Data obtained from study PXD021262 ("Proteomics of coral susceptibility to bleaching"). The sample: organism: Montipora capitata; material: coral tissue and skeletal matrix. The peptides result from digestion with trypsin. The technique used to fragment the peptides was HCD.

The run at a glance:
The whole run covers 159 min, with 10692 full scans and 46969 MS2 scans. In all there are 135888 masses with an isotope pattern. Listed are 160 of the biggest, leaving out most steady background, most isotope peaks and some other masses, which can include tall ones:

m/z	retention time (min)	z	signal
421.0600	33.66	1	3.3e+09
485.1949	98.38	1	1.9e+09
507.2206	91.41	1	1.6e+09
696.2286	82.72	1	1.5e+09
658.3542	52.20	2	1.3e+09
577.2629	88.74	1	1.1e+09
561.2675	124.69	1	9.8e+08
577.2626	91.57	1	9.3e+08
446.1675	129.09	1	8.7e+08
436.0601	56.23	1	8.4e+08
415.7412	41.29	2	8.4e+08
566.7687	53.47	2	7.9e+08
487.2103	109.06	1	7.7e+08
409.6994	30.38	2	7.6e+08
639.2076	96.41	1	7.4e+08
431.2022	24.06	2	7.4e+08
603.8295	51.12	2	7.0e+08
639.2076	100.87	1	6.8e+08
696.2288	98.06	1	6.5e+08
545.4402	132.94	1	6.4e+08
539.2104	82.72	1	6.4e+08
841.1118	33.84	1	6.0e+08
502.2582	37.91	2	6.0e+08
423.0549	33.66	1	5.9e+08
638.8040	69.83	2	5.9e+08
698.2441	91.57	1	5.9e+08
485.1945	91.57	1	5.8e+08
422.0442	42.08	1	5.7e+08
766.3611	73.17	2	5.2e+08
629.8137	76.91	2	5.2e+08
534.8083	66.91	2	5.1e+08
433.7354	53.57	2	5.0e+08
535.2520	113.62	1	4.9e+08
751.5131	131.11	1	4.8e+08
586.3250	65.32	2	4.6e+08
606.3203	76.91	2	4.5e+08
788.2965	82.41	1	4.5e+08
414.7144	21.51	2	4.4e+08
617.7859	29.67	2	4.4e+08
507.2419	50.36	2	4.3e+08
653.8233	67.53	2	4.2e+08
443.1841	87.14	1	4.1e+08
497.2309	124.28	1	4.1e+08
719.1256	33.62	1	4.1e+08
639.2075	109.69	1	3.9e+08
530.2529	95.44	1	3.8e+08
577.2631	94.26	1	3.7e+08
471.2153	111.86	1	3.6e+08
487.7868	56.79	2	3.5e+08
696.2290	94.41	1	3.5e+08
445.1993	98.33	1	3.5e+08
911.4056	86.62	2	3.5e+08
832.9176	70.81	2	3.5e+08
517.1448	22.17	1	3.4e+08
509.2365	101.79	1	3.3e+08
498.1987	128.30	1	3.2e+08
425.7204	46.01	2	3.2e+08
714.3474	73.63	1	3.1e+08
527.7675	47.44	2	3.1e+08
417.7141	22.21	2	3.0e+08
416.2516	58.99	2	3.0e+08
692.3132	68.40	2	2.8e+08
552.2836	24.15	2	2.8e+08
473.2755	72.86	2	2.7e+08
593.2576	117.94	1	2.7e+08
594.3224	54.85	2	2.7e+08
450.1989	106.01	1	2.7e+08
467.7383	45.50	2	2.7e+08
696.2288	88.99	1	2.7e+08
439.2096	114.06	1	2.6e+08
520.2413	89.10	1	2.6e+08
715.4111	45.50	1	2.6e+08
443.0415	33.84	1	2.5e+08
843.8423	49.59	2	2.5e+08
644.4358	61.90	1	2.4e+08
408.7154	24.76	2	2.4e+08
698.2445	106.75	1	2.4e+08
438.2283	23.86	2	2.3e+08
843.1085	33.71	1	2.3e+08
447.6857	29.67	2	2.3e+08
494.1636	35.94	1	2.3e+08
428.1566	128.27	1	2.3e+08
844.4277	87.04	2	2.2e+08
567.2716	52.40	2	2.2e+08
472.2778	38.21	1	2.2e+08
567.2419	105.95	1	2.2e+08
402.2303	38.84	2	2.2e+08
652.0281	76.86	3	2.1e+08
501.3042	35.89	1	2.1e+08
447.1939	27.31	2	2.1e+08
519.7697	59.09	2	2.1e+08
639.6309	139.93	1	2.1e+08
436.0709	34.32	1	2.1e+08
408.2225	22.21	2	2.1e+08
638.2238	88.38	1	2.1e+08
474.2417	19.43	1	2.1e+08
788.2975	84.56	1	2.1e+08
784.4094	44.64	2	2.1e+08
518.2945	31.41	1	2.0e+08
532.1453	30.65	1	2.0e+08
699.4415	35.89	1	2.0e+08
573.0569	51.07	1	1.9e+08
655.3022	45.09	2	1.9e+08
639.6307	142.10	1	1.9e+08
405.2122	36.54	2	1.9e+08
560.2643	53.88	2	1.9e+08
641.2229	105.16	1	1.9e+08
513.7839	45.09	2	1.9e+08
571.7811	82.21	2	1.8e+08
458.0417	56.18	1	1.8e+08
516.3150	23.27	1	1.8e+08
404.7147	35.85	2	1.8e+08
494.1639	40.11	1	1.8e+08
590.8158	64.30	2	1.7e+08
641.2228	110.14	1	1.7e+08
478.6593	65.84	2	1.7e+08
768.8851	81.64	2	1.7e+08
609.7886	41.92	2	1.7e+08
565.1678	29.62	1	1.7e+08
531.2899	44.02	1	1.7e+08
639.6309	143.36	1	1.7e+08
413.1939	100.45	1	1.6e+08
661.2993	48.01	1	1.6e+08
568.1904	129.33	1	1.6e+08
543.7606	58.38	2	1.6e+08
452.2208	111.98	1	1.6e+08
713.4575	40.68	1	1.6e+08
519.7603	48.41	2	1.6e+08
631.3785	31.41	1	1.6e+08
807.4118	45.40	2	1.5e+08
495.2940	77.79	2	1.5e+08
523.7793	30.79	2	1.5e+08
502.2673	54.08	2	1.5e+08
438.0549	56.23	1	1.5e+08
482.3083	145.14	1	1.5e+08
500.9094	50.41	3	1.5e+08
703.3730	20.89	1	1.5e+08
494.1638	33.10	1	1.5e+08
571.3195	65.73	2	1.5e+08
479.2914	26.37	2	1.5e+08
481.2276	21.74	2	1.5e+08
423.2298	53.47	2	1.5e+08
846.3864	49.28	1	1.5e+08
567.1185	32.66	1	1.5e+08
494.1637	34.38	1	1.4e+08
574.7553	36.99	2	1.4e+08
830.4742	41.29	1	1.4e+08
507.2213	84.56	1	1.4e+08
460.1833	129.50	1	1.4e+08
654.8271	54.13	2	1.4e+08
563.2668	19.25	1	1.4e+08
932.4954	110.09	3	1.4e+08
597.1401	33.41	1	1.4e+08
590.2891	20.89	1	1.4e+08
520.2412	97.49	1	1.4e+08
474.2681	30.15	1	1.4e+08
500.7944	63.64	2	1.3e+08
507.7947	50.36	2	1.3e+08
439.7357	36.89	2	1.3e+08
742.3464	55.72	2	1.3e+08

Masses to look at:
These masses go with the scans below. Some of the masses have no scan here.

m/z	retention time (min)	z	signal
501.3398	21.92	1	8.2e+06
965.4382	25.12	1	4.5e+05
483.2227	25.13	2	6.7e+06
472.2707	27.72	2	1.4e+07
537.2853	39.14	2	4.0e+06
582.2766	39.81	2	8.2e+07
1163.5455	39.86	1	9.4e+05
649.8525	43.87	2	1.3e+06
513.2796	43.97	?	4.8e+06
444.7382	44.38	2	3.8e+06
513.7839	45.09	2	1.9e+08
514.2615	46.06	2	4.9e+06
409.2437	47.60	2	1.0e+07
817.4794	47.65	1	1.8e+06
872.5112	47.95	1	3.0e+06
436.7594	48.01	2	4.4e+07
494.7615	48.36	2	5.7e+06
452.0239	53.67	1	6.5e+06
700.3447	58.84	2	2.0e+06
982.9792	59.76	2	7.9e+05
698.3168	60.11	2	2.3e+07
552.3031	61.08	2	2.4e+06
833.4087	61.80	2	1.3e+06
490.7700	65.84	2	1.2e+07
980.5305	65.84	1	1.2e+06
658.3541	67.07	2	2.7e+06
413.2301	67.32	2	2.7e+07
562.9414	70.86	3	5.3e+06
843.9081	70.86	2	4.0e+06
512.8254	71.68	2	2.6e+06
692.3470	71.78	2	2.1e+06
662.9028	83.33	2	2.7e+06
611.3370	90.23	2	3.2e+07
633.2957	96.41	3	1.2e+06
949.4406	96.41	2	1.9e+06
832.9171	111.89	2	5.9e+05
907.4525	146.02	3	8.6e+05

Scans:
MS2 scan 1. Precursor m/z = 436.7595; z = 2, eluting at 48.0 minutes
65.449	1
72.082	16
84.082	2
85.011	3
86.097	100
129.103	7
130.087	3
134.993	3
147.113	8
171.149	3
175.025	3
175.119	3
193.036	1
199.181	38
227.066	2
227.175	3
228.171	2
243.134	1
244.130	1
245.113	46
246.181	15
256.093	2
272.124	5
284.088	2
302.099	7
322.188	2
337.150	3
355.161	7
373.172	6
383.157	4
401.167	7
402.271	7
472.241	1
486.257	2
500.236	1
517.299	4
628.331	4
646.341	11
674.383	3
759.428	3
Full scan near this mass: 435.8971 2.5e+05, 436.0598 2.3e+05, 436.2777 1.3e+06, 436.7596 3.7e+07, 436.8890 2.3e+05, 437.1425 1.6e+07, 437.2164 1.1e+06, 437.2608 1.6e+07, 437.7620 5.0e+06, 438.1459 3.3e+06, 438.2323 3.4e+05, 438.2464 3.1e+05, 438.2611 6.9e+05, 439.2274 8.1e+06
Matched peaks:
* 147.11 = y(1)
* 246.18 = y(2)
* 402.27 = y(4)
* 517.30 = y(5)
* 646.34 = y(6)
* 759.43 = y(7)
* 227.18 = b(2)
* 129.10 = y(1)-H2O
* 130.09 = y(1)-NH3
* 228.17 = y(2)-H2O
* 628.33 = y(6)-H2O
* 199.18 = a(2)
* 243.13 = internal-IE
* 272.12 = internal-DGV
* 284.09 = internal-EDG-H2O
* 302.10 = internal-EDG
* 401.17 = internal-EDGV
* 72.08 = Imm-V
* 84.08 = Imm-K-NH3
* 86.10 = Imm-L/I
Top hit: LIEDGVVK [99%]

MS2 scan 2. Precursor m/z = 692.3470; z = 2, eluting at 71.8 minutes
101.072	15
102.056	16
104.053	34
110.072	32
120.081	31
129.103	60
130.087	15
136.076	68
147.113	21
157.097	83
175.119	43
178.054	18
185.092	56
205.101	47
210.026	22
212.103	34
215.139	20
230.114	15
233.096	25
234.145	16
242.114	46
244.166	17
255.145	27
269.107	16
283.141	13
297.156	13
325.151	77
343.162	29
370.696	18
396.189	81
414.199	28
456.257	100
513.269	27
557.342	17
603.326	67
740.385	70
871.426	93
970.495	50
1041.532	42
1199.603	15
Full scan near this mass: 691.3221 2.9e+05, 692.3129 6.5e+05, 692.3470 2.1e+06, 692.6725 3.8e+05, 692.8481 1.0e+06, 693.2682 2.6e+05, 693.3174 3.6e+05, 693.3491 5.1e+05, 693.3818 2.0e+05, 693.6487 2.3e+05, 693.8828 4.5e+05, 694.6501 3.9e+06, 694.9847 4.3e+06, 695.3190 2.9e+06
Matched peaks:
* 175.12 = y(1)
* 456.26 = y(4)
* 603.33 = y(5)
* 740.39 = y(6)
* 370.70 = y(6) 2+
* 871.43 = y(7)
* 970.50 = y(8)
* 1041.53 = y(9)
* 1199.60 = y(11)
* 185.09 = b(2)
* 242.11 = b(3)
* 343.16 = b(4)
* 414.20 = b(5)
* 513.27 = b(6)
* 255.15 = y(2)-NH3
* 325.15 = b(4)-H2O
* 396.19 = b(5)-H2O
* 157.10 = a(2)
* 212.10 = internal-AGT-H2O
* 230.11 = internal-AGT
* 269.11 = internal-MH
* 104.05 = Imm-M
* 110.07 = Imm-H
* 120.08 = Imm-F
Top hit: [Acetyl]-AAGTAVMHFPSPR [99%]

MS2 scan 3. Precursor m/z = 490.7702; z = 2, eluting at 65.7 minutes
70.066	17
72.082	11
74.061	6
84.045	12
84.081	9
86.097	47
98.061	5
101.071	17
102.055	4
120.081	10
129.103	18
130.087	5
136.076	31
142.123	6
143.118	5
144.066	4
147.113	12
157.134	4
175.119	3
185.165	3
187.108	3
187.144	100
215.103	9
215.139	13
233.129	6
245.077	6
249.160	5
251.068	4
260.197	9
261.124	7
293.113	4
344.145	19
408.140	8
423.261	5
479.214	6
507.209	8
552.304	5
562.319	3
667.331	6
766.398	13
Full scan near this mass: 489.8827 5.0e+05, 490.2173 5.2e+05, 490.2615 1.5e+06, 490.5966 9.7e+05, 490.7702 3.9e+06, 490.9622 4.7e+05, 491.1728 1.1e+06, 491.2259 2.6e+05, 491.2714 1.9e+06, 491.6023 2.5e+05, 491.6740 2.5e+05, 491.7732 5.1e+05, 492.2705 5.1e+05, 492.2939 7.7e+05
Matched peaks:
* 147.11 = y(1)
* 260.20 = y(2)
* 423.26 = y(3)
* 552.30 = y(4)
* 667.33 = y(5)
* 766.40 = y(6)
* 215.14 = b(2)
* 129.10 = y(1)-H2O
* 130.09 = y(1)-NH3
* 74.06 = a(1)
* 187.14 = a(2)
* 187.11 = internal-VD-CO
* 215.10 = internal-VD
* 245.08 = internal-DE
* 293.11 = internal-EY
* 344.15 = internal-VDE
* 408.14 = internal-DEY
* 507.21 = internal-VDEY
* 72.08 = Imm-V
* 84.05 = Imm-E-H2O
* 84.08 = Imm-K-NH3
* 86.10 = Imm-L/I
* 102.06 = Imm-E
* 136.08 = Imm-Y
Top hit: TIVDEYIK [99%]

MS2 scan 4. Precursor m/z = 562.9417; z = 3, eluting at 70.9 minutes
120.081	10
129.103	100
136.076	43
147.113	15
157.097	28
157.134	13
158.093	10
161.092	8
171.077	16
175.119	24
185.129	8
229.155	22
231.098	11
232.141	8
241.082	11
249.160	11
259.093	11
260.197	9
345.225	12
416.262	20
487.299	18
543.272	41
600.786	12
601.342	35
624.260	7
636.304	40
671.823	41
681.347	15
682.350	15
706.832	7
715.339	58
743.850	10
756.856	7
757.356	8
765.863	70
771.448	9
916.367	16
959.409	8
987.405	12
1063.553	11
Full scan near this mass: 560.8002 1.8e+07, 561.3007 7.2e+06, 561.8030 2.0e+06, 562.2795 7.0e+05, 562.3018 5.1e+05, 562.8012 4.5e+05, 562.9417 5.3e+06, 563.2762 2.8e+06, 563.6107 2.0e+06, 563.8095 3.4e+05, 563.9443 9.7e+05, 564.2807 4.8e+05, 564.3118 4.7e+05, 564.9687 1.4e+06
Matched peaks:
* 175.12 = y(1)
* 232.14 = y(2)
* 345.23 = y(3)
* 416.26 = y(4)
* 487.30 = y(5)
* 601.34 = y(6)
* 771.45 = y(8)
* 1063.55 = y(10)
* 600.79 = y(11) 2+
* 636.30 = y(12) 2+
* 671.82 = y(13) 2+
* 715.34 = y(14) 2+
* 765.86 = y(15) 2+
* 157.10 = b(2)
* 624.26 = b(7)
* 916.37 = b(9)
* 987.41 = b(10)
* 158.09 = y(1)-NH3
* 706.83 = y(14)-NH3 2+
* 756.86 = y(15)-H2O 2+
* 757.36 = y(15)-NH3 2+
* 129.10 = a(2)
* 959.41 = a(10)
* 157.13 = internal-AL-CO
* 185.13 = internal-AL
* 136.08 = Imm-Y
Top hit: GVTSAADYEAVNAALGR and a sodium ion in place of a proton (+21.982 Da), position not fixed by the fragments [45%]; GVTSAADYEAVNAAIGR and a sodium ion in place of a proton (+21.982 Da), position not fixed by the fragments [45%]
I/L variants: identical fragment masses.

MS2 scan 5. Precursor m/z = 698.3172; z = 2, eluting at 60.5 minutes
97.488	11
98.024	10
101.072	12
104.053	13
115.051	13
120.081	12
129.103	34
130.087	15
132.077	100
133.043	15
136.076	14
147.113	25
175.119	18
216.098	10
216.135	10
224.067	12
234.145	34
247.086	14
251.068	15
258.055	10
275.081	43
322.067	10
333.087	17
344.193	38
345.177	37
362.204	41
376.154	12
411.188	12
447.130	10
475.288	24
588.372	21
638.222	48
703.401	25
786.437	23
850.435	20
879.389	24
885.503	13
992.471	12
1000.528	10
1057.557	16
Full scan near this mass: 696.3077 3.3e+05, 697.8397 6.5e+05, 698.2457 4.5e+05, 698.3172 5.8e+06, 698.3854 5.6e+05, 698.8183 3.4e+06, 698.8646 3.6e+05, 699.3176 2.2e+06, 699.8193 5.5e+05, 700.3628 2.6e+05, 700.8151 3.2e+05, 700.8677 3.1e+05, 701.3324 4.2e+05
Matched peaks:
* 147.11 = y(1)
* 234.15 = y(2)
* 362.20 = y(3)
* 475.29 = y(4)
* 588.37 = y(5)
* 703.40 = y(6)
* 850.44 = y(7)
* 275.08 = b(2)
* 447.13 = b(4)
* 129.10 = y(1)-H2O
* 130.09 = y(1)-NH3
* 216.14 = y(2)-H2O
* 344.19 = y(3)-H2O
* 345.18 = y(3)-NH3
* 786.44 = y(7)-CH4SO
* 885.50 = y(8)-CH4SO
* 1000.53 = y(9)-CH4SO
* 1057.56 = y(10)-CH4SO
* 258.06 = b(2)-NH3
* 247.09 = a(2)
* 216.10 = internal-QS
* 333.09 = internal-C[Carbamidomethyl]GD
* 376.15 = internal-M[Oxidation]DL
* 101.07 = Imm-Q
* 104.05 = Imm-M
* 133.04 = Imm-C(cam)
Top hit: NC[Carbamidomethyl]GDVM[Oxidation]DLIQSK [99%]

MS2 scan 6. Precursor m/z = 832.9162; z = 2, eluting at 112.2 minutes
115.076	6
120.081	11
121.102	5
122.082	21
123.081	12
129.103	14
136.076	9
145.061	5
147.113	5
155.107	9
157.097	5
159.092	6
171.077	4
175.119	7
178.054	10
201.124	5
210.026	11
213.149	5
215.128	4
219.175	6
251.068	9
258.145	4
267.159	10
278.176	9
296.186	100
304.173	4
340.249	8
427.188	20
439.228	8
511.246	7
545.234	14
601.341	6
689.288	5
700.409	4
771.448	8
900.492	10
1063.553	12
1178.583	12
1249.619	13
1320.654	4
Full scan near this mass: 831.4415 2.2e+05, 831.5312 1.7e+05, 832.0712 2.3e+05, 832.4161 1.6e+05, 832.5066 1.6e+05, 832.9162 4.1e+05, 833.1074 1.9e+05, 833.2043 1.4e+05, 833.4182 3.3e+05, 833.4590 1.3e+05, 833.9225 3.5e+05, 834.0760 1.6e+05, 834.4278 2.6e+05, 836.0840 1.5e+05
Matched peaks:
* 175.12 = y(1)
* 601.34 = y(6)
* 700.41 = y(7)
* 771.45 = y(8)
* 900.49 = y(9)
* 1063.55 = y(10)
* 1178.58 = y(11)
* 1249.62 = y(12)
* 1320.65 = y(13)
* 157.10 = b(2)
* 258.15 = b(3)
* 129.10 = a(2)
* 136.08 = Imm-Y
Top hit: GVTSAADYEAVNAALGR [50%]; GVTSAADYEAVNAAIGR [50%]
I/L variants: identical fragment masses.

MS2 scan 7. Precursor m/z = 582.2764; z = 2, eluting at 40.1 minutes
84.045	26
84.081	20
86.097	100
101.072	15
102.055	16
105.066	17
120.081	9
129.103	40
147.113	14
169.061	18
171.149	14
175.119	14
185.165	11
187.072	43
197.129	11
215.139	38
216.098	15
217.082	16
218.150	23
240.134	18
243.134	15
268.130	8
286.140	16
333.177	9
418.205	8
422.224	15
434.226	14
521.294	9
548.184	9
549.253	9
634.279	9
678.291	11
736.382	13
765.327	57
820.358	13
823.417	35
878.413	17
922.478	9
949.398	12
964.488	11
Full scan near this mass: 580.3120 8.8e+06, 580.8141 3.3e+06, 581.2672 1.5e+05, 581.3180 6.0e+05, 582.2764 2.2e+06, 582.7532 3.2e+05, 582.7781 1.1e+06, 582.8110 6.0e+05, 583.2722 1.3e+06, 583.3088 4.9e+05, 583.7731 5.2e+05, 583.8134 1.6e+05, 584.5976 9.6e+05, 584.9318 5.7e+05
Matched peaks:
* 147.11 = y(1)
* 218.15 = y(2)
* 333.18 = y(3)
* 434.23 = y(4)
* 549.25 = y(5)
* 678.29 = y(6)
* 765.33 = y(7)
* 878.41 = y(8)
* 187.07 = b(2)
* 286.14 = b(3)
* 129.10 = y(1)-H2O
* 169.06 = b(2)-H2O
* 268.13 = b(3)-H2O
* 102.06 = a(1)
* 217.08 = internal-SE
* 84.05 = Imm-E-H2O
* 84.08 = Imm-K-NH3
* 86.10 = Imm-L/I
Top hit: EGVISEDTDAK [99%]

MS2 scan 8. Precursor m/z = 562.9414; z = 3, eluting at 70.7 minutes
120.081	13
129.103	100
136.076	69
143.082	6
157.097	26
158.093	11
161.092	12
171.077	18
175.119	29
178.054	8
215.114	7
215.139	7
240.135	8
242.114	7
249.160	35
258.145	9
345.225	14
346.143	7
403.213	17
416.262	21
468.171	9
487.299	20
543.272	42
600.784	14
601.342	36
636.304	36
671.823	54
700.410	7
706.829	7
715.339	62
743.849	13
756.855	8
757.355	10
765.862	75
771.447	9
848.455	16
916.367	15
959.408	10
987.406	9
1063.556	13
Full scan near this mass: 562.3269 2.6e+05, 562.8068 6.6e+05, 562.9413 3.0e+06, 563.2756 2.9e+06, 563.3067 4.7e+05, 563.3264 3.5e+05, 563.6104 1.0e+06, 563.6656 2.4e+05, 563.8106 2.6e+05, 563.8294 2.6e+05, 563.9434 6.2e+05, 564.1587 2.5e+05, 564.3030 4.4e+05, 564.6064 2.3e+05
Matched peaks:
* 175.12 = y(1)
* 345.23 = y(3)
* 416.26 = y(4)
* 487.30 = y(5)
* 601.34 = y(6)
* 700.41 = y(7)
* 771.45 = y(8)
* 543.27 = y(10) 2+
* 600.78 = y(11) 2+
* 636.30 = y(12) 2+
* 671.82 = y(13) 2+
* 715.34 = y(14) 2+
* 765.86 = y(15) 2+
* 157.10 = b(2)
* 258.15 = b(3)
* 916.37 = b(9)
* 987.41 = b(10)
* 158.09 = y(1)-NH3
* 215.11 = y(2)-NH3
* 706.83 = y(14)-NH3 2+
* 756.86 = y(15)-H2O 2+
* 757.36 = y(15)-NH3 2+
* 240.14 = b(3)-H2O
* 129.10 = a(2)
* 959.41 = a(10)
* 143.08 = internal-AA
* 136.08 = Imm-Y
Top hit: GVTSAADYEAVNAALGR with a sodium ion in place of a proton (+21.982 Da); the site is not settled [45%]; GVTSAADYEAVNAAIGR, carrying a sodium ion in place of a proton (+21.982 Da) at an undetermined site [45%]
I/L variants: identical fragment masses.

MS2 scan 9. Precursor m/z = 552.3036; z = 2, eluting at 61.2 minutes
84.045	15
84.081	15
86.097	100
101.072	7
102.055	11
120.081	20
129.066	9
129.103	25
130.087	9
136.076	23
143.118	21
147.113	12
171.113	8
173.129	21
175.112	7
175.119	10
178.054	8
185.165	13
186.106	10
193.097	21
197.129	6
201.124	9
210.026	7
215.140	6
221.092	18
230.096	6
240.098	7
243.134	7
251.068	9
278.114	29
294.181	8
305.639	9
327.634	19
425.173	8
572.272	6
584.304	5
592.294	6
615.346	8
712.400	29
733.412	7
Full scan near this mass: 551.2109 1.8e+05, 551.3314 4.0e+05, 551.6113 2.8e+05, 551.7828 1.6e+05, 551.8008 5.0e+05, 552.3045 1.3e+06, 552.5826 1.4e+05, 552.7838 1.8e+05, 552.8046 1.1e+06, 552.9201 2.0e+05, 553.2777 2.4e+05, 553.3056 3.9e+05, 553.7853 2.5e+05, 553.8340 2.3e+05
Matched peaks:
* 147.11 = y(1)
* 592.29 = y(6)
* 171.11 = b(2)
* 129.10 = y(1)-H2O
* 130.09 = y(1)-NH3
* 143.12 = a(2)
* 84.05 = Imm-E-H2O
* 84.08 = Imm-K-NH3
* 86.10 = Imm-L/I
* 102.06 = Imm-E
Top hit: GLLEVTEASGK [55%]

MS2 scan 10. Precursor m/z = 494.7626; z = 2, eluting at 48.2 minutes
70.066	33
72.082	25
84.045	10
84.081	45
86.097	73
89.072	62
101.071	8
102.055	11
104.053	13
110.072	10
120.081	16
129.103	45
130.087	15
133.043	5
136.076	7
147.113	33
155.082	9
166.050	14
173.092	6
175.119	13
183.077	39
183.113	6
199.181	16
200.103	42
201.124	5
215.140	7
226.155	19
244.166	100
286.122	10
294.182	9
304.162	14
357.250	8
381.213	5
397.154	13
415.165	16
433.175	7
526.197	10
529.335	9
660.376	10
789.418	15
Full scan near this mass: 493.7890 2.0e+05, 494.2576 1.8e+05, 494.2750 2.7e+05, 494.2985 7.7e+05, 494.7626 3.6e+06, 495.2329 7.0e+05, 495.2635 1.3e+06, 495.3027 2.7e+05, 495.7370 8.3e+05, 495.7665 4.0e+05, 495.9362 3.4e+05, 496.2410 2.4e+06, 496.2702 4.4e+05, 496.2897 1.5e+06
Matched peaks:
* 147.11 = y(1)
* 244.17 = y(2)
* 357.25 = y(3)
* 529.34 = y(5)
* 660.38 = y(6)
* 789.42 = y(7)
* 200.10 = b(2)
* 129.10 = y(1)-H2O
* 130.09 = y(1)-NH3
* 226.16 = y(2)-H2O
* 183.08 = b(2)-NH3
* 155.08 = internal-AT-H2O
* 173.09 = internal-AT
* 215.14 = internal-TL
* 433.18 = internal-EMAT
* 70.07 = Imm-P
* 84.05 = Imm-E-H2O
* 84.08 = Imm-K-NH3
* 86.10 = Imm-L/I
* 101.07 = Imm-Q
* 102.06 = Imm-E
* 104.05 = Imm-M
Top hit: AQEMATLPK [99%]

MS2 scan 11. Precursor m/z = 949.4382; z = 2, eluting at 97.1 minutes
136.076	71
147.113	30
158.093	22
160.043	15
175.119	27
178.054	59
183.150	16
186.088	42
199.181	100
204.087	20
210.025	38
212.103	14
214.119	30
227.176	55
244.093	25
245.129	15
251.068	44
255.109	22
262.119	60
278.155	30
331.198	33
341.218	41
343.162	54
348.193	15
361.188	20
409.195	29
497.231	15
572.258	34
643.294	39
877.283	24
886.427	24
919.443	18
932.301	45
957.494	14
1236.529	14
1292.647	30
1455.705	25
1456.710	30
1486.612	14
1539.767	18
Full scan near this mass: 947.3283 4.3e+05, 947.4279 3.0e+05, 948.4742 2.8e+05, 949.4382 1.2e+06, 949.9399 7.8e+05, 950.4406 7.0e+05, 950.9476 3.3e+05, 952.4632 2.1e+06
Matched peaks:
* 147.11 = y(1)
* 278.16 = y(2)
* 409.20 = y(3)
* 572.26 = y(4)
* 643.29 = y(5)
* 919.44 = y(7)
* 1236.53 = y(10)
* 1486.61 = y(12)
* 227.18 = b(2)
* 341.22 = b(3)
* 199.18 = a(2)
* 348.19 = internal-YLA
* 136.08 = Imm-Y
Top hit: LINASYDSDYLAYMMK [99%]

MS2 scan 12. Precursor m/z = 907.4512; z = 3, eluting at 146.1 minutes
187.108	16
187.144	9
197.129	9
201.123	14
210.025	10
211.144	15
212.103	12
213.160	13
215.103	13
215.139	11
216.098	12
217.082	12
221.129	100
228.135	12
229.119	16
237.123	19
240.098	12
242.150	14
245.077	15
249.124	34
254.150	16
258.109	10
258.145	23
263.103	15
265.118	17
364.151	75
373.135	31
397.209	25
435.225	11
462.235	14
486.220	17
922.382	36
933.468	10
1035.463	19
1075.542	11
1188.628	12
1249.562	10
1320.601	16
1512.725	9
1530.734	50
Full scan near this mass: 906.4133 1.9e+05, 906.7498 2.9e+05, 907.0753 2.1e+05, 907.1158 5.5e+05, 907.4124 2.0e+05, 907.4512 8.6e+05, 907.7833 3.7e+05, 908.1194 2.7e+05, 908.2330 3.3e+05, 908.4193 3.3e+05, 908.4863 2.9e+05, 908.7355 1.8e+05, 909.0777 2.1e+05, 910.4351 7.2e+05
Matched peaks:
* 462.24 = y(3)
* 922.38 = y(7)
* 1035.46 = y(8)
* 1249.56 = y(10)
* 1320.60 = y(11)
* 1530.73 = y(13)
* 249.12 = b(2)
* 364.15 = b(3)
* 258.15 = y(2)-H2O
* 1512.73 = y(13)-H2O
* 221.13 = a(2)
* 187.11 = internal-DV-CO
* 201.12 = internal-LS
* 211.14 = internal-PL
* 213.16 = internal-VL
* 215.10 = internal-DV
* 217.08 = internal-SE
* 229.12 = internal-LD
* 240.10 = internal-EQ-H2O
* 242.15 = internal-QL
* 245.08 = internal-DE
* 258.11 = internal-EQ
* 263.10 = internal-FD
* 373.14 = internal-DEQ
* 397.21 = internal-PLAD
* 486.22 = internal-LDEQ
Top hit: TFDVLDEQLKPLADVLSEEDWEK isolated at M+1 [85%]

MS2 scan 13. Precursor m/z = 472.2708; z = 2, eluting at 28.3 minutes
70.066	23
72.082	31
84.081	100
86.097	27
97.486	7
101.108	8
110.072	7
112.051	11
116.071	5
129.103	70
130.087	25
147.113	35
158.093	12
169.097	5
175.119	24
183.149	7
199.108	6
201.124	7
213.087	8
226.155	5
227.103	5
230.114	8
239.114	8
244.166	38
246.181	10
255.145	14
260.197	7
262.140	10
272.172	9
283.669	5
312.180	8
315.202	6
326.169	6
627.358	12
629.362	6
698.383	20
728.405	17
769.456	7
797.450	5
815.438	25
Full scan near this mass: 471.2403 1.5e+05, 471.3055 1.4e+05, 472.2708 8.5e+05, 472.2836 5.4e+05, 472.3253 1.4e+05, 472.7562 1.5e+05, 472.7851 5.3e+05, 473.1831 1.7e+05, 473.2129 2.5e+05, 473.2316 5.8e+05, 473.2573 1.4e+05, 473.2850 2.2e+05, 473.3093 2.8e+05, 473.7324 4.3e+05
Matched peaks: nothing assigned
Top hit: no peptide assigned

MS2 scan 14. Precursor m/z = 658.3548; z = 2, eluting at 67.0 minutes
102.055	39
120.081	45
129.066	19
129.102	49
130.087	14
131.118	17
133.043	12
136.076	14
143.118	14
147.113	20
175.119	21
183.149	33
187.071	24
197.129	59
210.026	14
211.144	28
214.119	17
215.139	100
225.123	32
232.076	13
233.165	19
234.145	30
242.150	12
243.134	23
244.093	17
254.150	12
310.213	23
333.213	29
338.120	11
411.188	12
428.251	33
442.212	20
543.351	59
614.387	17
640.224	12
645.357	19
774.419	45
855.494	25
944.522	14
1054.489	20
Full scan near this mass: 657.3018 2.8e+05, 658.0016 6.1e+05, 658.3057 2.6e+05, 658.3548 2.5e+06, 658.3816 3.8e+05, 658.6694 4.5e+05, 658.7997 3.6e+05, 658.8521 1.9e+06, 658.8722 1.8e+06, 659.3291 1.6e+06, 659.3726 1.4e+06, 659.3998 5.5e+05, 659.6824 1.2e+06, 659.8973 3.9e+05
Matched peaks:
* 147.11 = y(1)
* 234.15 = y(2)
* 333.21 = y(3)
* 543.35 = y(5)
* 614.39 = y(6)
* 774.42 = y(7)
* 944.52 = y(9)
* 243.13 = b(2)
* 129.10 = y(1)-H2O
* 130.09 = y(1)-NH3
* 225.12 = b(2)-H2O
* 411.19 = b(4)-H2O
* 102.06 = a(1)
* 215.14 = a(2)
* 183.15 = internal-PI-CO
* 187.07 = internal-EG
* 211.14 = internal-PI
* 232.08 = internal-C[Carbamidomethyl]A
* 310.21 = internal-PIV
* 442.21 = internal-IC[Carbamidomethyl]AP
* 133.04 = Imm-C(cam)
Top hit: EIEGIC[Carbamidomethyl]APIVSK [99%]

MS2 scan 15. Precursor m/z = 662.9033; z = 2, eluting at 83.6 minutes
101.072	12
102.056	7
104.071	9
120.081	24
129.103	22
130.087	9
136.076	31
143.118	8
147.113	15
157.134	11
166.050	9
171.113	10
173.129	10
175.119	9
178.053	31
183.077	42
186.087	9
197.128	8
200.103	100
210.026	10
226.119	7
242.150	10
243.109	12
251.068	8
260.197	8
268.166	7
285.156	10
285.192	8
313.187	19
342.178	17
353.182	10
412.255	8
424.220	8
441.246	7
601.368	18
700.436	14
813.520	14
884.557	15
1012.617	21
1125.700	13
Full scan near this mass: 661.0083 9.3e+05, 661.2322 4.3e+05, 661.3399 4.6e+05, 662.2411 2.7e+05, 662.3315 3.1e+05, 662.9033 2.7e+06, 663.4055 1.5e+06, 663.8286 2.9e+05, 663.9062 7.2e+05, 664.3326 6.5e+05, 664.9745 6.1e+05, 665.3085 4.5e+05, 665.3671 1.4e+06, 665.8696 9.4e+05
Matched peaks:
* 147.11 = y(1)
* 260.20 = y(2)
* 601.37 = y(5)
* 700.44 = y(6)
* 813.52 = y(7)
* 884.56 = y(8)
* 1012.62 = y(10)
* 1125.70 = y(11)
* 200.10 = b(2)
* 313.19 = b(3)
* 441.25 = b(5)
* 129.10 = y(1)-H2O
* 130.09 = y(1)-NH3
* 183.08 = b(2)-NH3
* 353.18 = b(4)-NH3
* 424.22 = b(5)-NH3
* 285.19 = a(3)
* 143.12 = internal-LG-CO
* 171.11 = internal-LG
* 242.15 = internal-QL
* 243.11 = internal-NQ
* 342.18 = internal-VNQ
* 101.07 = Imm-Q
Top hit: AQLGAALVNQVIK [99%]

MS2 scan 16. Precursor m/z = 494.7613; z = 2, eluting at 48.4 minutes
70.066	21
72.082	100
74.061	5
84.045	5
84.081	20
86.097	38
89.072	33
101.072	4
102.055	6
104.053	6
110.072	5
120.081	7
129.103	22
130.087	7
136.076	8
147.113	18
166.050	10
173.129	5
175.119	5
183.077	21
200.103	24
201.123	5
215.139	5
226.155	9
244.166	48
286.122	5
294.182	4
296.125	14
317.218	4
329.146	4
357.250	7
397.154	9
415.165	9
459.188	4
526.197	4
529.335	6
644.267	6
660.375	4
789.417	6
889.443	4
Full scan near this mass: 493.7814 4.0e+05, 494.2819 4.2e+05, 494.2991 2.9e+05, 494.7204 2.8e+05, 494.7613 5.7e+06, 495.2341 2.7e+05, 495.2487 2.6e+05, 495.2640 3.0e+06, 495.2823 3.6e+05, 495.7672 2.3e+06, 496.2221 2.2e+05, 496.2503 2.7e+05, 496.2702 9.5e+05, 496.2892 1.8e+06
The same precursor as scan 10 and at about the same time. Recurring here: that scan's b(2), y(1), y(2), y(3), y(5), y(6) and y(7).
Matched peaks:
* 147.11 = y(1)
* 244.17 = y(2)
* 357.25 = y(3)
* 529.34 = y(5)
* 660.38 = y(6)
* 789.42 = y(7)
* 200.10 = b(2)
* 329.15 = b(3)
* 129.10 = y(1)-H2O
* 130.09 = y(1)-NH3
* 226.16 = y(2)-H2O
* 183.08 = b(2)-NH3
* 70.07 = Imm-P
* 74.06 = Imm-T
* 84.05 = Imm-E-H2O
* 84.08 = Imm-K-NH3
* 86.10 = Imm-L/I
* 101.07 = Imm-Q
* 102.06 = Imm-E
* 104.05 = Imm-M
Top hit: AQEMATLPK [99%]

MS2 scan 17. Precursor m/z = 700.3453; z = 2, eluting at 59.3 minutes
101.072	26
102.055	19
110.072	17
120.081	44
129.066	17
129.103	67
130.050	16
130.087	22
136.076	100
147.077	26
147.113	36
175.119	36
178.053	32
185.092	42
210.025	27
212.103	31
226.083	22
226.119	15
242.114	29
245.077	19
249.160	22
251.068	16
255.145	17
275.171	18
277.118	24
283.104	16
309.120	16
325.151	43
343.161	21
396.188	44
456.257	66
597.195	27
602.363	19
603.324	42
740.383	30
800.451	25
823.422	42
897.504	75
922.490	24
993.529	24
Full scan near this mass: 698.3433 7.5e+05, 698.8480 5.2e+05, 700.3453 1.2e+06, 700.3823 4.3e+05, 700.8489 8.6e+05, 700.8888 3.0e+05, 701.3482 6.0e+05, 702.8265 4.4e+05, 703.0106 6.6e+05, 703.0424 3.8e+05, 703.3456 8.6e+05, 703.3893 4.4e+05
Compared with scan 2, the neutral mass is about 16.00 Da heavier. Shared peaks include scan 2's b(2), b(3), b(4), y(1), y(4), y(5) and y(6).
Matched peaks:
* 175.12 = y(1)
* 456.26 = y(4)
* 603.32 = y(5)
* 740.38 = y(6)
* 185.09 = b(2)
* 242.11 = b(3)
* 343.16 = b(4)
* 255.15 = y(2)-NH3
* 823.42 = y(7)-CH4SO
* 922.49 = y(8)-CH4SO
* 993.53 = y(9)-CH4SO
* 325.15 = b(4)-H2O
* 396.19 = b(5)-H2O
* 110.07 = Imm-H
* 120.08 = Imm-F
Top hit: [Acetyl]-AAGTAVM[Oxidation]HFPSPR [99%]

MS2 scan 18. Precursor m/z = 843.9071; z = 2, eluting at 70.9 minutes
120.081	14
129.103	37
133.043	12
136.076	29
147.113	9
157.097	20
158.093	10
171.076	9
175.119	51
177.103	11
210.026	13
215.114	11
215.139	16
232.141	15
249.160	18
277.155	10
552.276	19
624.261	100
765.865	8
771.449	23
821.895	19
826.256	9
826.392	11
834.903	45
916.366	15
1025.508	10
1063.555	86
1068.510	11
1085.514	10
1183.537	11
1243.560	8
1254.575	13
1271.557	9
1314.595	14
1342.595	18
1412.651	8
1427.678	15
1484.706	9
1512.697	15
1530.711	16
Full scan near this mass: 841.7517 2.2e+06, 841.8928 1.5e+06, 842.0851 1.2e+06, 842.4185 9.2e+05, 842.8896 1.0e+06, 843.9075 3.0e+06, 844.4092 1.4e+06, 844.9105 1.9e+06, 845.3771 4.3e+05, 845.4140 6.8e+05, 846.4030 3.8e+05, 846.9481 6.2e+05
Matched peaks:
* 175.12 = y(1)
* 232.14 = y(2)
* 771.45 = y(8)
* 1063.56 = y(10)
* 1530.71 = y(15)
* 765.87 = y(15) 2+
* 157.10 = b(2)
* 624.26 = b(7)
* 916.37 = b(9)
* 1271.56 = b(13)
* 1342.60 = b(14)
* 1512.70 = b(16)
* 158.09 = y(1)-NH3
* 215.11 = y(2)-NH3
* 1183.54 = y(11)-NH3
* 1254.58 = y(12)-NH3
* 1412.65 = y(14)-NH3
* 129.10 = a(2)
* 1243.56 = a(13)
* 1314.60 = a(14)
* 1484.71 = a(16)
* 834.90 = precursor-H2O 2+
* 136.08 = Imm-Y
Top hit: GVTSAADYEAVNAALGR, carrying a sodium ion in place of a proton (+21.982 Da) at an undetermined site [20%]; GVTSAADYEAVNAAIGR with a sodium ion in place of a proton (+21.982 Da); the site is not settled [20%]
I/L variants: identical fragment masses.

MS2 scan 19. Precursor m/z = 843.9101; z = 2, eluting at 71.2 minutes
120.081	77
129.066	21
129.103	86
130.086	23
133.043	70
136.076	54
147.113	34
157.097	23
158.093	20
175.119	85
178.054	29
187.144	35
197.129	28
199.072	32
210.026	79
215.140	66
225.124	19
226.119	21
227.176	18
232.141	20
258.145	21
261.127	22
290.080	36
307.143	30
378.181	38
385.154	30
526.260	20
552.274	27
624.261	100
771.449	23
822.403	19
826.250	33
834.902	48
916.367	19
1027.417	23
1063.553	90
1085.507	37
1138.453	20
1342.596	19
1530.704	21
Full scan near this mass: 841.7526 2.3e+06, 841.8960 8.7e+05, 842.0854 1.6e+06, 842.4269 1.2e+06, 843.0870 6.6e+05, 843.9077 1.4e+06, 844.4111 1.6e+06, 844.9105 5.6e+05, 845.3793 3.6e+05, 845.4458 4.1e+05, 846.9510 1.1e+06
Matched peaks:
* 175.12 = y(1)
* 232.14 = y(2)
* 771.45 = y(8)
* 1063.55 = y(10)
* 1530.70 = y(15)
* 157.10 = b(2)
* 258.15 = b(3)
* 624.26 = b(7)
* 916.37 = b(9)
* 1342.60 = b(14)
* 158.09 = y(1)-NH3
* 129.10 = a(2)
* 834.90 = precursor-H2O 2+
* 136.08 = Imm-Y
Top hit: GVTSAADYEAVNAALGR, carrying a sodium ion in place of a proton (+21.982 Da) at an undetermined site [20%]; GVTSAADYEAVNAAIGR with a sodium ion in place of a proton (+21.982 Da); the site is not settled [20%]
I/L variants: identical fragment masses.

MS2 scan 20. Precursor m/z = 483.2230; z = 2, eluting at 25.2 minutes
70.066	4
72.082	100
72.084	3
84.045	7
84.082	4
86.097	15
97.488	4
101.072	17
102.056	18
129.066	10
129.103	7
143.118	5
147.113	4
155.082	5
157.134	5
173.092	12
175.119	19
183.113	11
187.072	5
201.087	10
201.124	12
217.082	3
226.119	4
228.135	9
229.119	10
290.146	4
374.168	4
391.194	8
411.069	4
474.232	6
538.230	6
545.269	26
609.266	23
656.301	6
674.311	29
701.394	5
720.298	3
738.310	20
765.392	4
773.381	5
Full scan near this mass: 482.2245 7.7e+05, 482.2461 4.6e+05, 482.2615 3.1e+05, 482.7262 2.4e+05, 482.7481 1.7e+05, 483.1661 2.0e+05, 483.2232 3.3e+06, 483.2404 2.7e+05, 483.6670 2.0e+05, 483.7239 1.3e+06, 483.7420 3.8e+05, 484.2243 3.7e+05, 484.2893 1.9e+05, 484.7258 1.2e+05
Matched peaks:
* 175.12 = y(1)
* 290.15 = y(2)
* 391.19 = y(3)
* 538.23 = y(4)
* 609.27 = y(5)
* 738.31 = y(6)
* 129.07 = b(2)
* 228.14 = b(3)
* 374.17 = y(3)-NH3
* 474.23 = y(4)-CH4SO
* 545.27 = y(5)-CH4SO
* 674.31 = y(6)-CH4SO
* 720.30 = y(6)-H2O
* 773.38 = y(7)-CH4SO
* 101.07 = a(2)
* 173.09 = internal-EA-CO
* 201.09 = internal-EA
* 201.12 = internal-VE-CO
* 217.08 = internal-TD
* 229.12 = internal-VE
* 72.08 = Imm-V
* 84.05 = Imm-E-H2O
* 102.06 = Imm-E
Top hit: GAVEAM[Oxidation]TDR [99%]

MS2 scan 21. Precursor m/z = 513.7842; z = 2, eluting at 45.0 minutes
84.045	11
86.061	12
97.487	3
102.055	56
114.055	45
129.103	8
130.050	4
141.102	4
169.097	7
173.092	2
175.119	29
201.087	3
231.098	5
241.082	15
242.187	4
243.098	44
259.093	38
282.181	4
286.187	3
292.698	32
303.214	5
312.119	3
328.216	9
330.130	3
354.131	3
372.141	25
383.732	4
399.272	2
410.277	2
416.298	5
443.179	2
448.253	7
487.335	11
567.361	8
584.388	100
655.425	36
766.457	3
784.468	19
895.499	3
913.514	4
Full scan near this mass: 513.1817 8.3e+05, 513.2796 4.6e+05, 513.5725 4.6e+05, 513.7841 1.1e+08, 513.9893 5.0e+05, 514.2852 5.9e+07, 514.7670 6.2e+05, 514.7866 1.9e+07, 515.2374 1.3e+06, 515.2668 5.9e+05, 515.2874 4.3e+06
Matched peaks:
* 175.12 = y(1)
* 487.34 = y(4)
* 766.46 = y(7)
* 383.73 = y(7) 2+
* 895.50 = y(8)
* 448.25 = y(8) 2+
* 259.09 = b(2)
* 330.13 = b(3)
* 241.08 = b(2)-H2O
* 312.12 = b(3)-H2O
* 102.06 = a(1)
* 231.10 = a(2)
* 84.05 = Imm-E-H2O
Top hit: EEAAHKLAR isolated at M+2 [98%]

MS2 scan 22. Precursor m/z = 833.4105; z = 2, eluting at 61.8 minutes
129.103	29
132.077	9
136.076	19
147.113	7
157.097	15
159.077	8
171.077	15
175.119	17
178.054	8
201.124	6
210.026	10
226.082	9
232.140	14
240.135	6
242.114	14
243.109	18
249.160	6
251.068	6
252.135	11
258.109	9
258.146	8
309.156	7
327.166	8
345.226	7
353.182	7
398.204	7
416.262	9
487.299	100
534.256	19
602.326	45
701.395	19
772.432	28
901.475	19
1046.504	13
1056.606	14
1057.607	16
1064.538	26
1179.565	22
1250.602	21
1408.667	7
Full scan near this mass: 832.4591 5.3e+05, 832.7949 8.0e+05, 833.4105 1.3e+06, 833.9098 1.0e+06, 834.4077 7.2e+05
Matched peaks:
* 175.12 = y(1)
* 232.14 = y(2)
* 345.23 = y(3)
* 416.26 = y(4)
* 487.30 = y(5)
* 602.33 = y(6)
* 701.40 = y(7)
* 772.43 = y(8)
* 901.48 = y(9)
* 1064.54 = y(10)
* 1179.57 = y(11)
* 1250.60 = y(12)
* 1408.67 = y(14)
* 157.10 = b(2)
* 258.15 = b(3)
* 240.14 = b(3)-H2O
* 327.17 = b(4)-H2O
* 398.20 = b(5)-H2O
* 129.10 = a(2)
* 159.08 = internal-SA
* 201.12 = internal-VT
* 258.11 = internal-AAD
* 136.08 = Imm-Y
Top hit: GVTSAADYEAVN[Deamidated]AALGR [50%]; GVTSAADYEAVN[Deamidated]AAIGR [50%]
I/L variants: identical fragment masses.

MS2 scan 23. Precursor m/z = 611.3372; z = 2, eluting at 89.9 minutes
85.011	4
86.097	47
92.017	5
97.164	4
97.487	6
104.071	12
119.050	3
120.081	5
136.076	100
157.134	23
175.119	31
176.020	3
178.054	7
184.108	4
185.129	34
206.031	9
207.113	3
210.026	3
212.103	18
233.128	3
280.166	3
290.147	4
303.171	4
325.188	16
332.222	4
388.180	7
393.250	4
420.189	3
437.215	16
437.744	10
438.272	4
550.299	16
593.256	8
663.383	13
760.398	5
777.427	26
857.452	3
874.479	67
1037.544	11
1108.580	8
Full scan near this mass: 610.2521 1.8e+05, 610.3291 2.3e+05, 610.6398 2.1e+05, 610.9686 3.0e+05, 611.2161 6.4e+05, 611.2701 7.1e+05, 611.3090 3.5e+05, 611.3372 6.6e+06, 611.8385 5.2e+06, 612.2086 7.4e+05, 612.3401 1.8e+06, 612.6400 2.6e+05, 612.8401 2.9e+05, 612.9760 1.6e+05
Matched peaks:
* 175.12 = y(1)
* 290.15 = y(2)
* 437.22 = y(3)
* 550.30 = y(4)
* 663.38 = y(5)
* 777.43 = y(6)
* 874.48 = y(7)
* 437.74 = y(7) 2+
* 1037.54 = y(8)
* 1108.58 = y(9)
* 185.13 = b(2)
* 420.19 = y(3)-NH3
* 760.40 = y(6)-NH3
* 857.45 = y(7)-NH3
* 157.13 = a(2)
* 184.11 = internal-PN-CO
* 212.10 = internal-PN
* 325.19 = internal-PNL
* 438.27 = internal-PNLL
* 86.10 = Imm-L/I
* 120.08 = Imm-F
* 136.08 = Imm-Y
Top hit: IAYPNLLFDR [99%]

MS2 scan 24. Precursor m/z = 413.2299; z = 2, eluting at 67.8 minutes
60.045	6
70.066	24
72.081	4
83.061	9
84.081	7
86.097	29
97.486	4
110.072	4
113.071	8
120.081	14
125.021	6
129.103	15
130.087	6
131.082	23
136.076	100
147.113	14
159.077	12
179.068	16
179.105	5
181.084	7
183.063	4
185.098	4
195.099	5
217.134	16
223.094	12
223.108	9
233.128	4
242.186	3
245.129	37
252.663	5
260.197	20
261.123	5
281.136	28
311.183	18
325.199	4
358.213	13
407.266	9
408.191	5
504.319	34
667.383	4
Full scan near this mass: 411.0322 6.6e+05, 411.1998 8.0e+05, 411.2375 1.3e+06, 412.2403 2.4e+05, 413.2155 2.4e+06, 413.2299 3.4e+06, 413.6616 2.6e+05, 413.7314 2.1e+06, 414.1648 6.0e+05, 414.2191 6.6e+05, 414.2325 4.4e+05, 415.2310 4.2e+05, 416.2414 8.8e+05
Matched peaks:
* 147.11 = y(1)
* 260.20 = y(2)
* 407.27 = y(3)
* 504.32 = y(4)
* 252.66 = y(4) 2+
* 667.38 = y(5)
* 159.08 = b(2)
* 129.10 = y(1)-H2O
* 130.09 = y(1)-NH3
* 242.19 = y(2)-H2O
* 131.08 = a(2)
* 217.13 = internal-PF-CO
* 233.13 = internal-YP-CO
* 245.13 = internal-PF
* 261.12 = internal-YP
* 358.21 = internal-PFI
* 408.19 = internal-YPF
* 60.05 = Imm-S
* 70.07 = Imm-P
* 84.08 = Imm-K-NH3
* 86.10 = Imm-L/I
* 120.08 = Imm-F
* 136.08 = Imm-Y
Top hit: ASYPFIK [50%]; ASYPFLK [50%]
I/L variants: identical fragment masses.

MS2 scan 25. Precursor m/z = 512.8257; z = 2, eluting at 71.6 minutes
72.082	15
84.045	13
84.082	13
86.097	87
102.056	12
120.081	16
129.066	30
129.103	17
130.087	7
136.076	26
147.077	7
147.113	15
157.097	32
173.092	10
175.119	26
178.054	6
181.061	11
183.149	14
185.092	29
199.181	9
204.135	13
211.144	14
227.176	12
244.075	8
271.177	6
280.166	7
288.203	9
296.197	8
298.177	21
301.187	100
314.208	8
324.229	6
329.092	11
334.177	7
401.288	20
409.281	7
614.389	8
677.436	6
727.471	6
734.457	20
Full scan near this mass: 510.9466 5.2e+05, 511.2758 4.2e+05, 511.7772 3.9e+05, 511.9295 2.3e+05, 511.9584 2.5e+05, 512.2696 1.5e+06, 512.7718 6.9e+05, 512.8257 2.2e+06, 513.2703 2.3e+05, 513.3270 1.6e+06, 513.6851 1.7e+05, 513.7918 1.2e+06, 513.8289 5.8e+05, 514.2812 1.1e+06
Matched peaks:
* 147.11 = y(1)
* 204.14 = y(2)
* 301.19 = y(3)
* 614.39 = y(6)
* 727.47 = y(7)
* 185.09 = b(2)
* 298.18 = b(3)
* 129.10 = y(1)-H2O
* 130.09 = y(1)-NH3
* 280.17 = b(3)-H2O
* 157.10 = a(2)
* 183.15 = internal-PL-CO
* 199.18 = internal-LL-CO
* 211.14 = internal-PL
* 227.18 = internal-LL
* 296.20 = internal-LVT-H2O
* 314.21 = internal-LVT
* 324.23 = internal-PLL
* 72.08 = Imm-V
* 84.08 = Imm-K-NH3
* 86.10 = Imm-L/I
Top hit: SPLLVTIPGK [99%]

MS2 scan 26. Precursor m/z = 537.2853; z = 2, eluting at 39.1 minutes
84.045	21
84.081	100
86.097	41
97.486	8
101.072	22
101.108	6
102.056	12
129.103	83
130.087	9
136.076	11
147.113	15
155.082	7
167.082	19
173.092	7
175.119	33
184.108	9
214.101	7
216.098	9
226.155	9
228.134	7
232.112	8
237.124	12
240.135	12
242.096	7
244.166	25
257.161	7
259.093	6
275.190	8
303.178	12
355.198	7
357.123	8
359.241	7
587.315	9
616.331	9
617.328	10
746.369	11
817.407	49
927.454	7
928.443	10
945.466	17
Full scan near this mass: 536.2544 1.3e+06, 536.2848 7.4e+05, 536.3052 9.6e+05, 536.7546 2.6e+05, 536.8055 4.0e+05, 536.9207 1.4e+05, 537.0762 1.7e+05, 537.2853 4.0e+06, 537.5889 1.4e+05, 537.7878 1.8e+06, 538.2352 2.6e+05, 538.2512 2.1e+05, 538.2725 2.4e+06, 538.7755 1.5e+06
Matched peaks:
* 175.12 = y(1)
* 359.24 = y(3)
* 617.33 = y(5)
* 746.37 = y(6)
* 817.41 = y(7)
* 945.47 = y(8)
* 257.16 = b(2)
* 927.45 = y(8)-H2O
* 928.44 = y(8)-NH3
* 240.14 = b(2)-NH3
* 101.11 = a(1)
* 84.05 = Imm-E-H2O
* 84.08 = Imm-K-NH3
* 86.10 = Imm-L/I
* 101.07 = Imm-Q
* 102.06 = Imm-E
Top hit: KQAEEEIAR [98%]

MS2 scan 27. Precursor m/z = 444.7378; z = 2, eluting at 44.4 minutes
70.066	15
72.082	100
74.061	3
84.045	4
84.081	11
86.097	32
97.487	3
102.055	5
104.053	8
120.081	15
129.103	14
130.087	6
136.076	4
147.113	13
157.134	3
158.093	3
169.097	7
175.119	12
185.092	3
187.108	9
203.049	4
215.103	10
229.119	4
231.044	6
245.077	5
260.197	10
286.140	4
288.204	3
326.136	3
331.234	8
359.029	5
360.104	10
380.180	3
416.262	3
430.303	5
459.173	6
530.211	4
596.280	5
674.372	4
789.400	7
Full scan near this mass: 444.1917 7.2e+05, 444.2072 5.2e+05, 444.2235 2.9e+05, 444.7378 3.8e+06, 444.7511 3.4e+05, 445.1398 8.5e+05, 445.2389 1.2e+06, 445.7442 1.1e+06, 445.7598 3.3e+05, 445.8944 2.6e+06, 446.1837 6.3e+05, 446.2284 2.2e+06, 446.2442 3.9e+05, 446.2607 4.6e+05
Matched peaks:
* 147.11 = y(1)
* 260.20 = y(2)
* 331.23 = y(3)
* 430.30 = y(4)
* 789.40 = y(7)
* 229.12 = b(2)
* 459.17 = b(4)
* 129.10 = y(1)-H2O
* 130.09 = y(1)-NH3
* 326.14 = b(3)-H2O
* 187.11 = internal-DV-CO
* 215.10 = internal-DV
* 245.08 = internal-ED
* 286.14 = internal-DVA
* 360.10 = internal-EDD
* 72.08 = Imm-V
* 84.05 = Imm-E-H2O
* 84.08 = Imm-K-NH3
* 86.10 = Imm-L/I
* 102.06 = Imm-E
Top hit: VEDDVALK [98%]

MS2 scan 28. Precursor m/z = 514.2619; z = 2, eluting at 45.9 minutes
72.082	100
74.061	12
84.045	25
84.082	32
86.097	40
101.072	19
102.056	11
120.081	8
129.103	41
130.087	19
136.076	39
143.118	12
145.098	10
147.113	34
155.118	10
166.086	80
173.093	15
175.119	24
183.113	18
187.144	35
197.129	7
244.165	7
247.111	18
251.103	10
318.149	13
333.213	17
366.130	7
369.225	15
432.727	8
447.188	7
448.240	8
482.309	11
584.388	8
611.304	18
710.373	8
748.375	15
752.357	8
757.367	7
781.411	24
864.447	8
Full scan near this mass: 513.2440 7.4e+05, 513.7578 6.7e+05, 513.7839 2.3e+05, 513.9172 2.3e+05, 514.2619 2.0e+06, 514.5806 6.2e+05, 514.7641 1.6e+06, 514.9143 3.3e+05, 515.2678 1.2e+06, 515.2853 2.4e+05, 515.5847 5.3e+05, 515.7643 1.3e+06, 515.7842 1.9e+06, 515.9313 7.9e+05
Matched peaks:
* 147.11 = y(1)
* 333.21 = y(3)
* 448.24 = y(4)
* 611.30 = y(5)
* 710.37 = y(6)
* 781.41 = y(7)
* 247.11 = b(2)
* 318.15 = b(3)
* 129.10 = y(1)-H2O
* 130.09 = y(1)-NH3
* 864.45 = y(8)-CH4SO
* 183.11 = b(2)-CH4SO
* 366.13 = internal-YDS
* 72.08 = Imm-V
* 84.08 = Imm-K-NH3
* 136.08 = Imm-Y
Top hit: VM[Oxidation]AVYDSVK [99%]

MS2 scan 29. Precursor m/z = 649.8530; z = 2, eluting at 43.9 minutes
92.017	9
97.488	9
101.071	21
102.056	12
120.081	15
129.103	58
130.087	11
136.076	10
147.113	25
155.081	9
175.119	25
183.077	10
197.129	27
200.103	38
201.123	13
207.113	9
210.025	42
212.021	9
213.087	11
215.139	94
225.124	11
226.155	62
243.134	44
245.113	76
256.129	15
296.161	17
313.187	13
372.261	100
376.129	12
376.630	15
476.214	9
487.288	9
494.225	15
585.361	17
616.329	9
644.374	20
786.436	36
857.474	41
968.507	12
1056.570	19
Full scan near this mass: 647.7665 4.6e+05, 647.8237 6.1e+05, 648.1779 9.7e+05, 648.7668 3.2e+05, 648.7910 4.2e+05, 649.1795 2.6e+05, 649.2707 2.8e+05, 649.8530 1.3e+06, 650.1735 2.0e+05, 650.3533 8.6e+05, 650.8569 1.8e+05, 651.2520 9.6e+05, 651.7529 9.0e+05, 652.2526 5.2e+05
Matched peaks: nothing assigned
Top hit: unknown

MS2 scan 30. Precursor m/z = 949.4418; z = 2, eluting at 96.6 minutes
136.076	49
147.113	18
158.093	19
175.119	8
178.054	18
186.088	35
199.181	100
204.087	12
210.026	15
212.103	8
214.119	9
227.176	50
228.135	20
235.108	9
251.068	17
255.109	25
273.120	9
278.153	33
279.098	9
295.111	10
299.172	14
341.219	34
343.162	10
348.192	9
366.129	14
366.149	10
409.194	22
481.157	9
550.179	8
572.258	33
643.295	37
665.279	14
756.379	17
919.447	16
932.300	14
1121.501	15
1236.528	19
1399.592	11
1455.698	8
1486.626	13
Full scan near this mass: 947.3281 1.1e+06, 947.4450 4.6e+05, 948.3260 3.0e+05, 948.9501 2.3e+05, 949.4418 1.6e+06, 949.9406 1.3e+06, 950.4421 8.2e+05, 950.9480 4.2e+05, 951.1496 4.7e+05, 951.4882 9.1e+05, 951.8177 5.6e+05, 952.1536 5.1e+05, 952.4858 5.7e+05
Same precursor as scan 11 and at about the same time. The peaks in common include that scan's y(1), y(2), y(3), y(4), y(5), y(7), y(10) and y(12).
Matched peaks:
* 147.11 = y(1)
* 278.15 = y(2)
* 409.19 = y(3)
* 572.26 = y(4)
* 643.30 = y(5)
* 756.38 = y(6)
* 919.45 = y(7)
* 1121.50 = y(9)
* 1236.53 = y(10)
* 1399.59 = y(11)
* 1486.63 = y(12)
* 227.18 = b(2)
* 341.22 = b(3)
* 199.18 = a(2)
* 158.09 = internal-NA-CO
* 186.09 = internal-NA
* 228.14 = internal-IN
* 235.11 = internal-AY
* 255.11 = internal-NAS-H2O
* 273.12 = internal-NAS
* 279.10 = internal-YD
* 295.11 = internal-YM
* 299.17 = internal-INA
* 348.19 = internal-YLA
* 366.13 = internal-SYD
* 366.15 = internal-AYM
* 481.16 = internal-YDSD
* 136.08 = Imm-Y
Top hit: LINASYDSDYLAYMMK [99%]

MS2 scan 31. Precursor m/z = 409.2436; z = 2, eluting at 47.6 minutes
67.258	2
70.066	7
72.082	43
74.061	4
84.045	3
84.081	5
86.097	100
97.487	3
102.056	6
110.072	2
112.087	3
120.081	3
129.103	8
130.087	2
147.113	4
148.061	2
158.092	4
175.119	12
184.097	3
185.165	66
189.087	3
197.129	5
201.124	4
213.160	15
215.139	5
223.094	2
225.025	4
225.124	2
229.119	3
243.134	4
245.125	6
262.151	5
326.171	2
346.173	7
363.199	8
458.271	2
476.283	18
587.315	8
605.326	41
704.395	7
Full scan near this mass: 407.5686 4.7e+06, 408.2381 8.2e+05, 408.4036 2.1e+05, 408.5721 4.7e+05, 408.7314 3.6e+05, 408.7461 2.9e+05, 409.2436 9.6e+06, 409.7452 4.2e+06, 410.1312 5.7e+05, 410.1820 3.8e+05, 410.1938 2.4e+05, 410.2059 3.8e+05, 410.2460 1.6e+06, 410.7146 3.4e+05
Matched peaks:
* 175.12 = y(1)
* 262.15 = y(2)
* 363.20 = y(3)
* 476.28 = y(4)
* 605.33 = y(5)
* 704.40 = y(6)
* 213.16 = b(2)
* 158.09 = y(1)-NH3
* 245.13 = y(2)-NH3
* 346.17 = y(3)-NH3
* 458.27 = y(4)-H2O
* 587.32 = y(5)-H2O
* 185.17 = a(2)
* 189.09 = internal-TS
* 197.13 = internal-LT-H2O
* 201.12 = internal-VE-CO
* 215.14 = internal-LT
* 225.12 = internal-EL-H2O
* 229.12 = internal-VE
* 243.13 = internal-EL
* 72.08 = Imm-V
* 74.06 = Imm-T
* 84.05 = Imm-E-H2O
* 86.10 = Imm-L/I
* 102.06 = Imm-E
* 112.09 = Imm-R-NH3
Top hit: LVELTSR [99%]

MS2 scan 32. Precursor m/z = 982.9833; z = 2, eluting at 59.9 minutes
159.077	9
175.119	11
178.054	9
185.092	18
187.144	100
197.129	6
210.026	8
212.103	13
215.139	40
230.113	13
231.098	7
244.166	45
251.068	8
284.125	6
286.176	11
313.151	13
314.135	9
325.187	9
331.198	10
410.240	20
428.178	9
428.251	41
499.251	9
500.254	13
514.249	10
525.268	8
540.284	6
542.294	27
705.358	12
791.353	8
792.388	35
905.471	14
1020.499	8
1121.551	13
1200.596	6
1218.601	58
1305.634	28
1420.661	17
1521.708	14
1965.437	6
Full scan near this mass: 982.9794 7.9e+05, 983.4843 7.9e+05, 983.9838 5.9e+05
Matched peaks:
* 244.17 = y(2)
* 331.20 = y(3)
* 428.25 = y(4)
* 542.29 = y(5)
* 705.36 = y(6)
* 792.39 = y(7)
* 905.47 = y(8)
* 1020.50 = y(9)
* 1121.55 = y(10)
* 1218.60 = y(11)
* 1305.63 = y(12)
* 1420.66 = y(13)
* 1521.71 = y(14)
* 215.14 = b(2)
* 286.18 = b(3)
* 410.24 = y(4)-H2O
* 525.27 = y(5)-NH3
* 1200.60 = y(11)-H2O
* 197.13 = b(2)-H2O
* 325.19 = b(4)-H2O
* 187.14 = a(2)
* 159.08 = internal-GT
* 185.09 = internal-SP
* 212.10 = internal-NP
* 230.11 = internal-AGT
* 314.14 = internal-PTD
* 514.25 = internal-PTDLS
Top hit: TIAGTTDSPTDLSYNPSPK [99%]

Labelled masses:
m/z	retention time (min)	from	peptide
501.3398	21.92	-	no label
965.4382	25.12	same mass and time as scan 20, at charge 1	GAVEAM[Oxidation]TDR
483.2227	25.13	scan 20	GAVEAM[Oxidation]TDR
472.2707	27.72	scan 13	no label
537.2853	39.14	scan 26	KQAEEEIAR
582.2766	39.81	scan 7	EGVISEDTDAK
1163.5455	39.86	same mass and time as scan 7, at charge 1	EGVISEDTDAK
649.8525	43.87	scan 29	no label
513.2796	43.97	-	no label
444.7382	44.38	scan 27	VEDDVALK
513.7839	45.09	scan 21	EEAAHKLAR isolated at M+2
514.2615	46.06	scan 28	VM[Oxidation]AVYDSVK
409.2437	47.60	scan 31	LVELTSR
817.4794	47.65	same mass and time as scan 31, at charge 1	LVELTSR
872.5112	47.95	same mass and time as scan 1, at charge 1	LIEDGVVK
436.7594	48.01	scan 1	LIEDGVVK
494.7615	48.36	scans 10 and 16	AQEMATLPK
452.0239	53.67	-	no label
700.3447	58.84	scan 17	[Acetyl]-AAGTAVM[Oxidation]HFPSPR
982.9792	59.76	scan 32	TIAGTTDSPTDLSYNPSPK
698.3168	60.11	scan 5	NC[Carbamidomethyl]GDVM[Oxidation]DLIQSK
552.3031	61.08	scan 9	GLLEVTEASGK (uncertain)
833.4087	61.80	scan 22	GVTSAADYEAVN[Deamidated]AALGR (I or L uncertain)
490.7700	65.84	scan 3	TIVDEYIK
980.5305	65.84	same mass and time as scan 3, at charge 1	TIVDEYIK
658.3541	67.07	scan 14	EIEGIC[Carbamidomethyl]APIVSK
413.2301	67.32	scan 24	ASYPFIK (I or L uncertain)
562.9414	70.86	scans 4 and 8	GVTSAADYEAVNAALGR, carrying a sodium ion in place of a proton (+21.982 Da) at an undetermined site (I or L uncertain)
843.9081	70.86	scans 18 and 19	GVTSAADYEAVNAALGR, carrying a sodium ion in place of a proton (+21.982 Da) at an undetermined site (only a guess)
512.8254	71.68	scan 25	SPLLVTIPGK
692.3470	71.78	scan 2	[Acetyl]-AAGTAVMHFPSPR
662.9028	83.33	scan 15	AQLGAALVNQVIK
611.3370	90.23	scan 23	IAYPNLLFDR
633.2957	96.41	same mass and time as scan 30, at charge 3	LINASYDSDYLAYMMK
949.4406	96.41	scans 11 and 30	LINASYDSDYLAYMMK
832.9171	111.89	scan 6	GVTSAADYEAVNAALGR (I or L uncertain)
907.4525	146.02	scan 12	TFDVLDEQLKPLADVLSEEDWEK isolated at M+1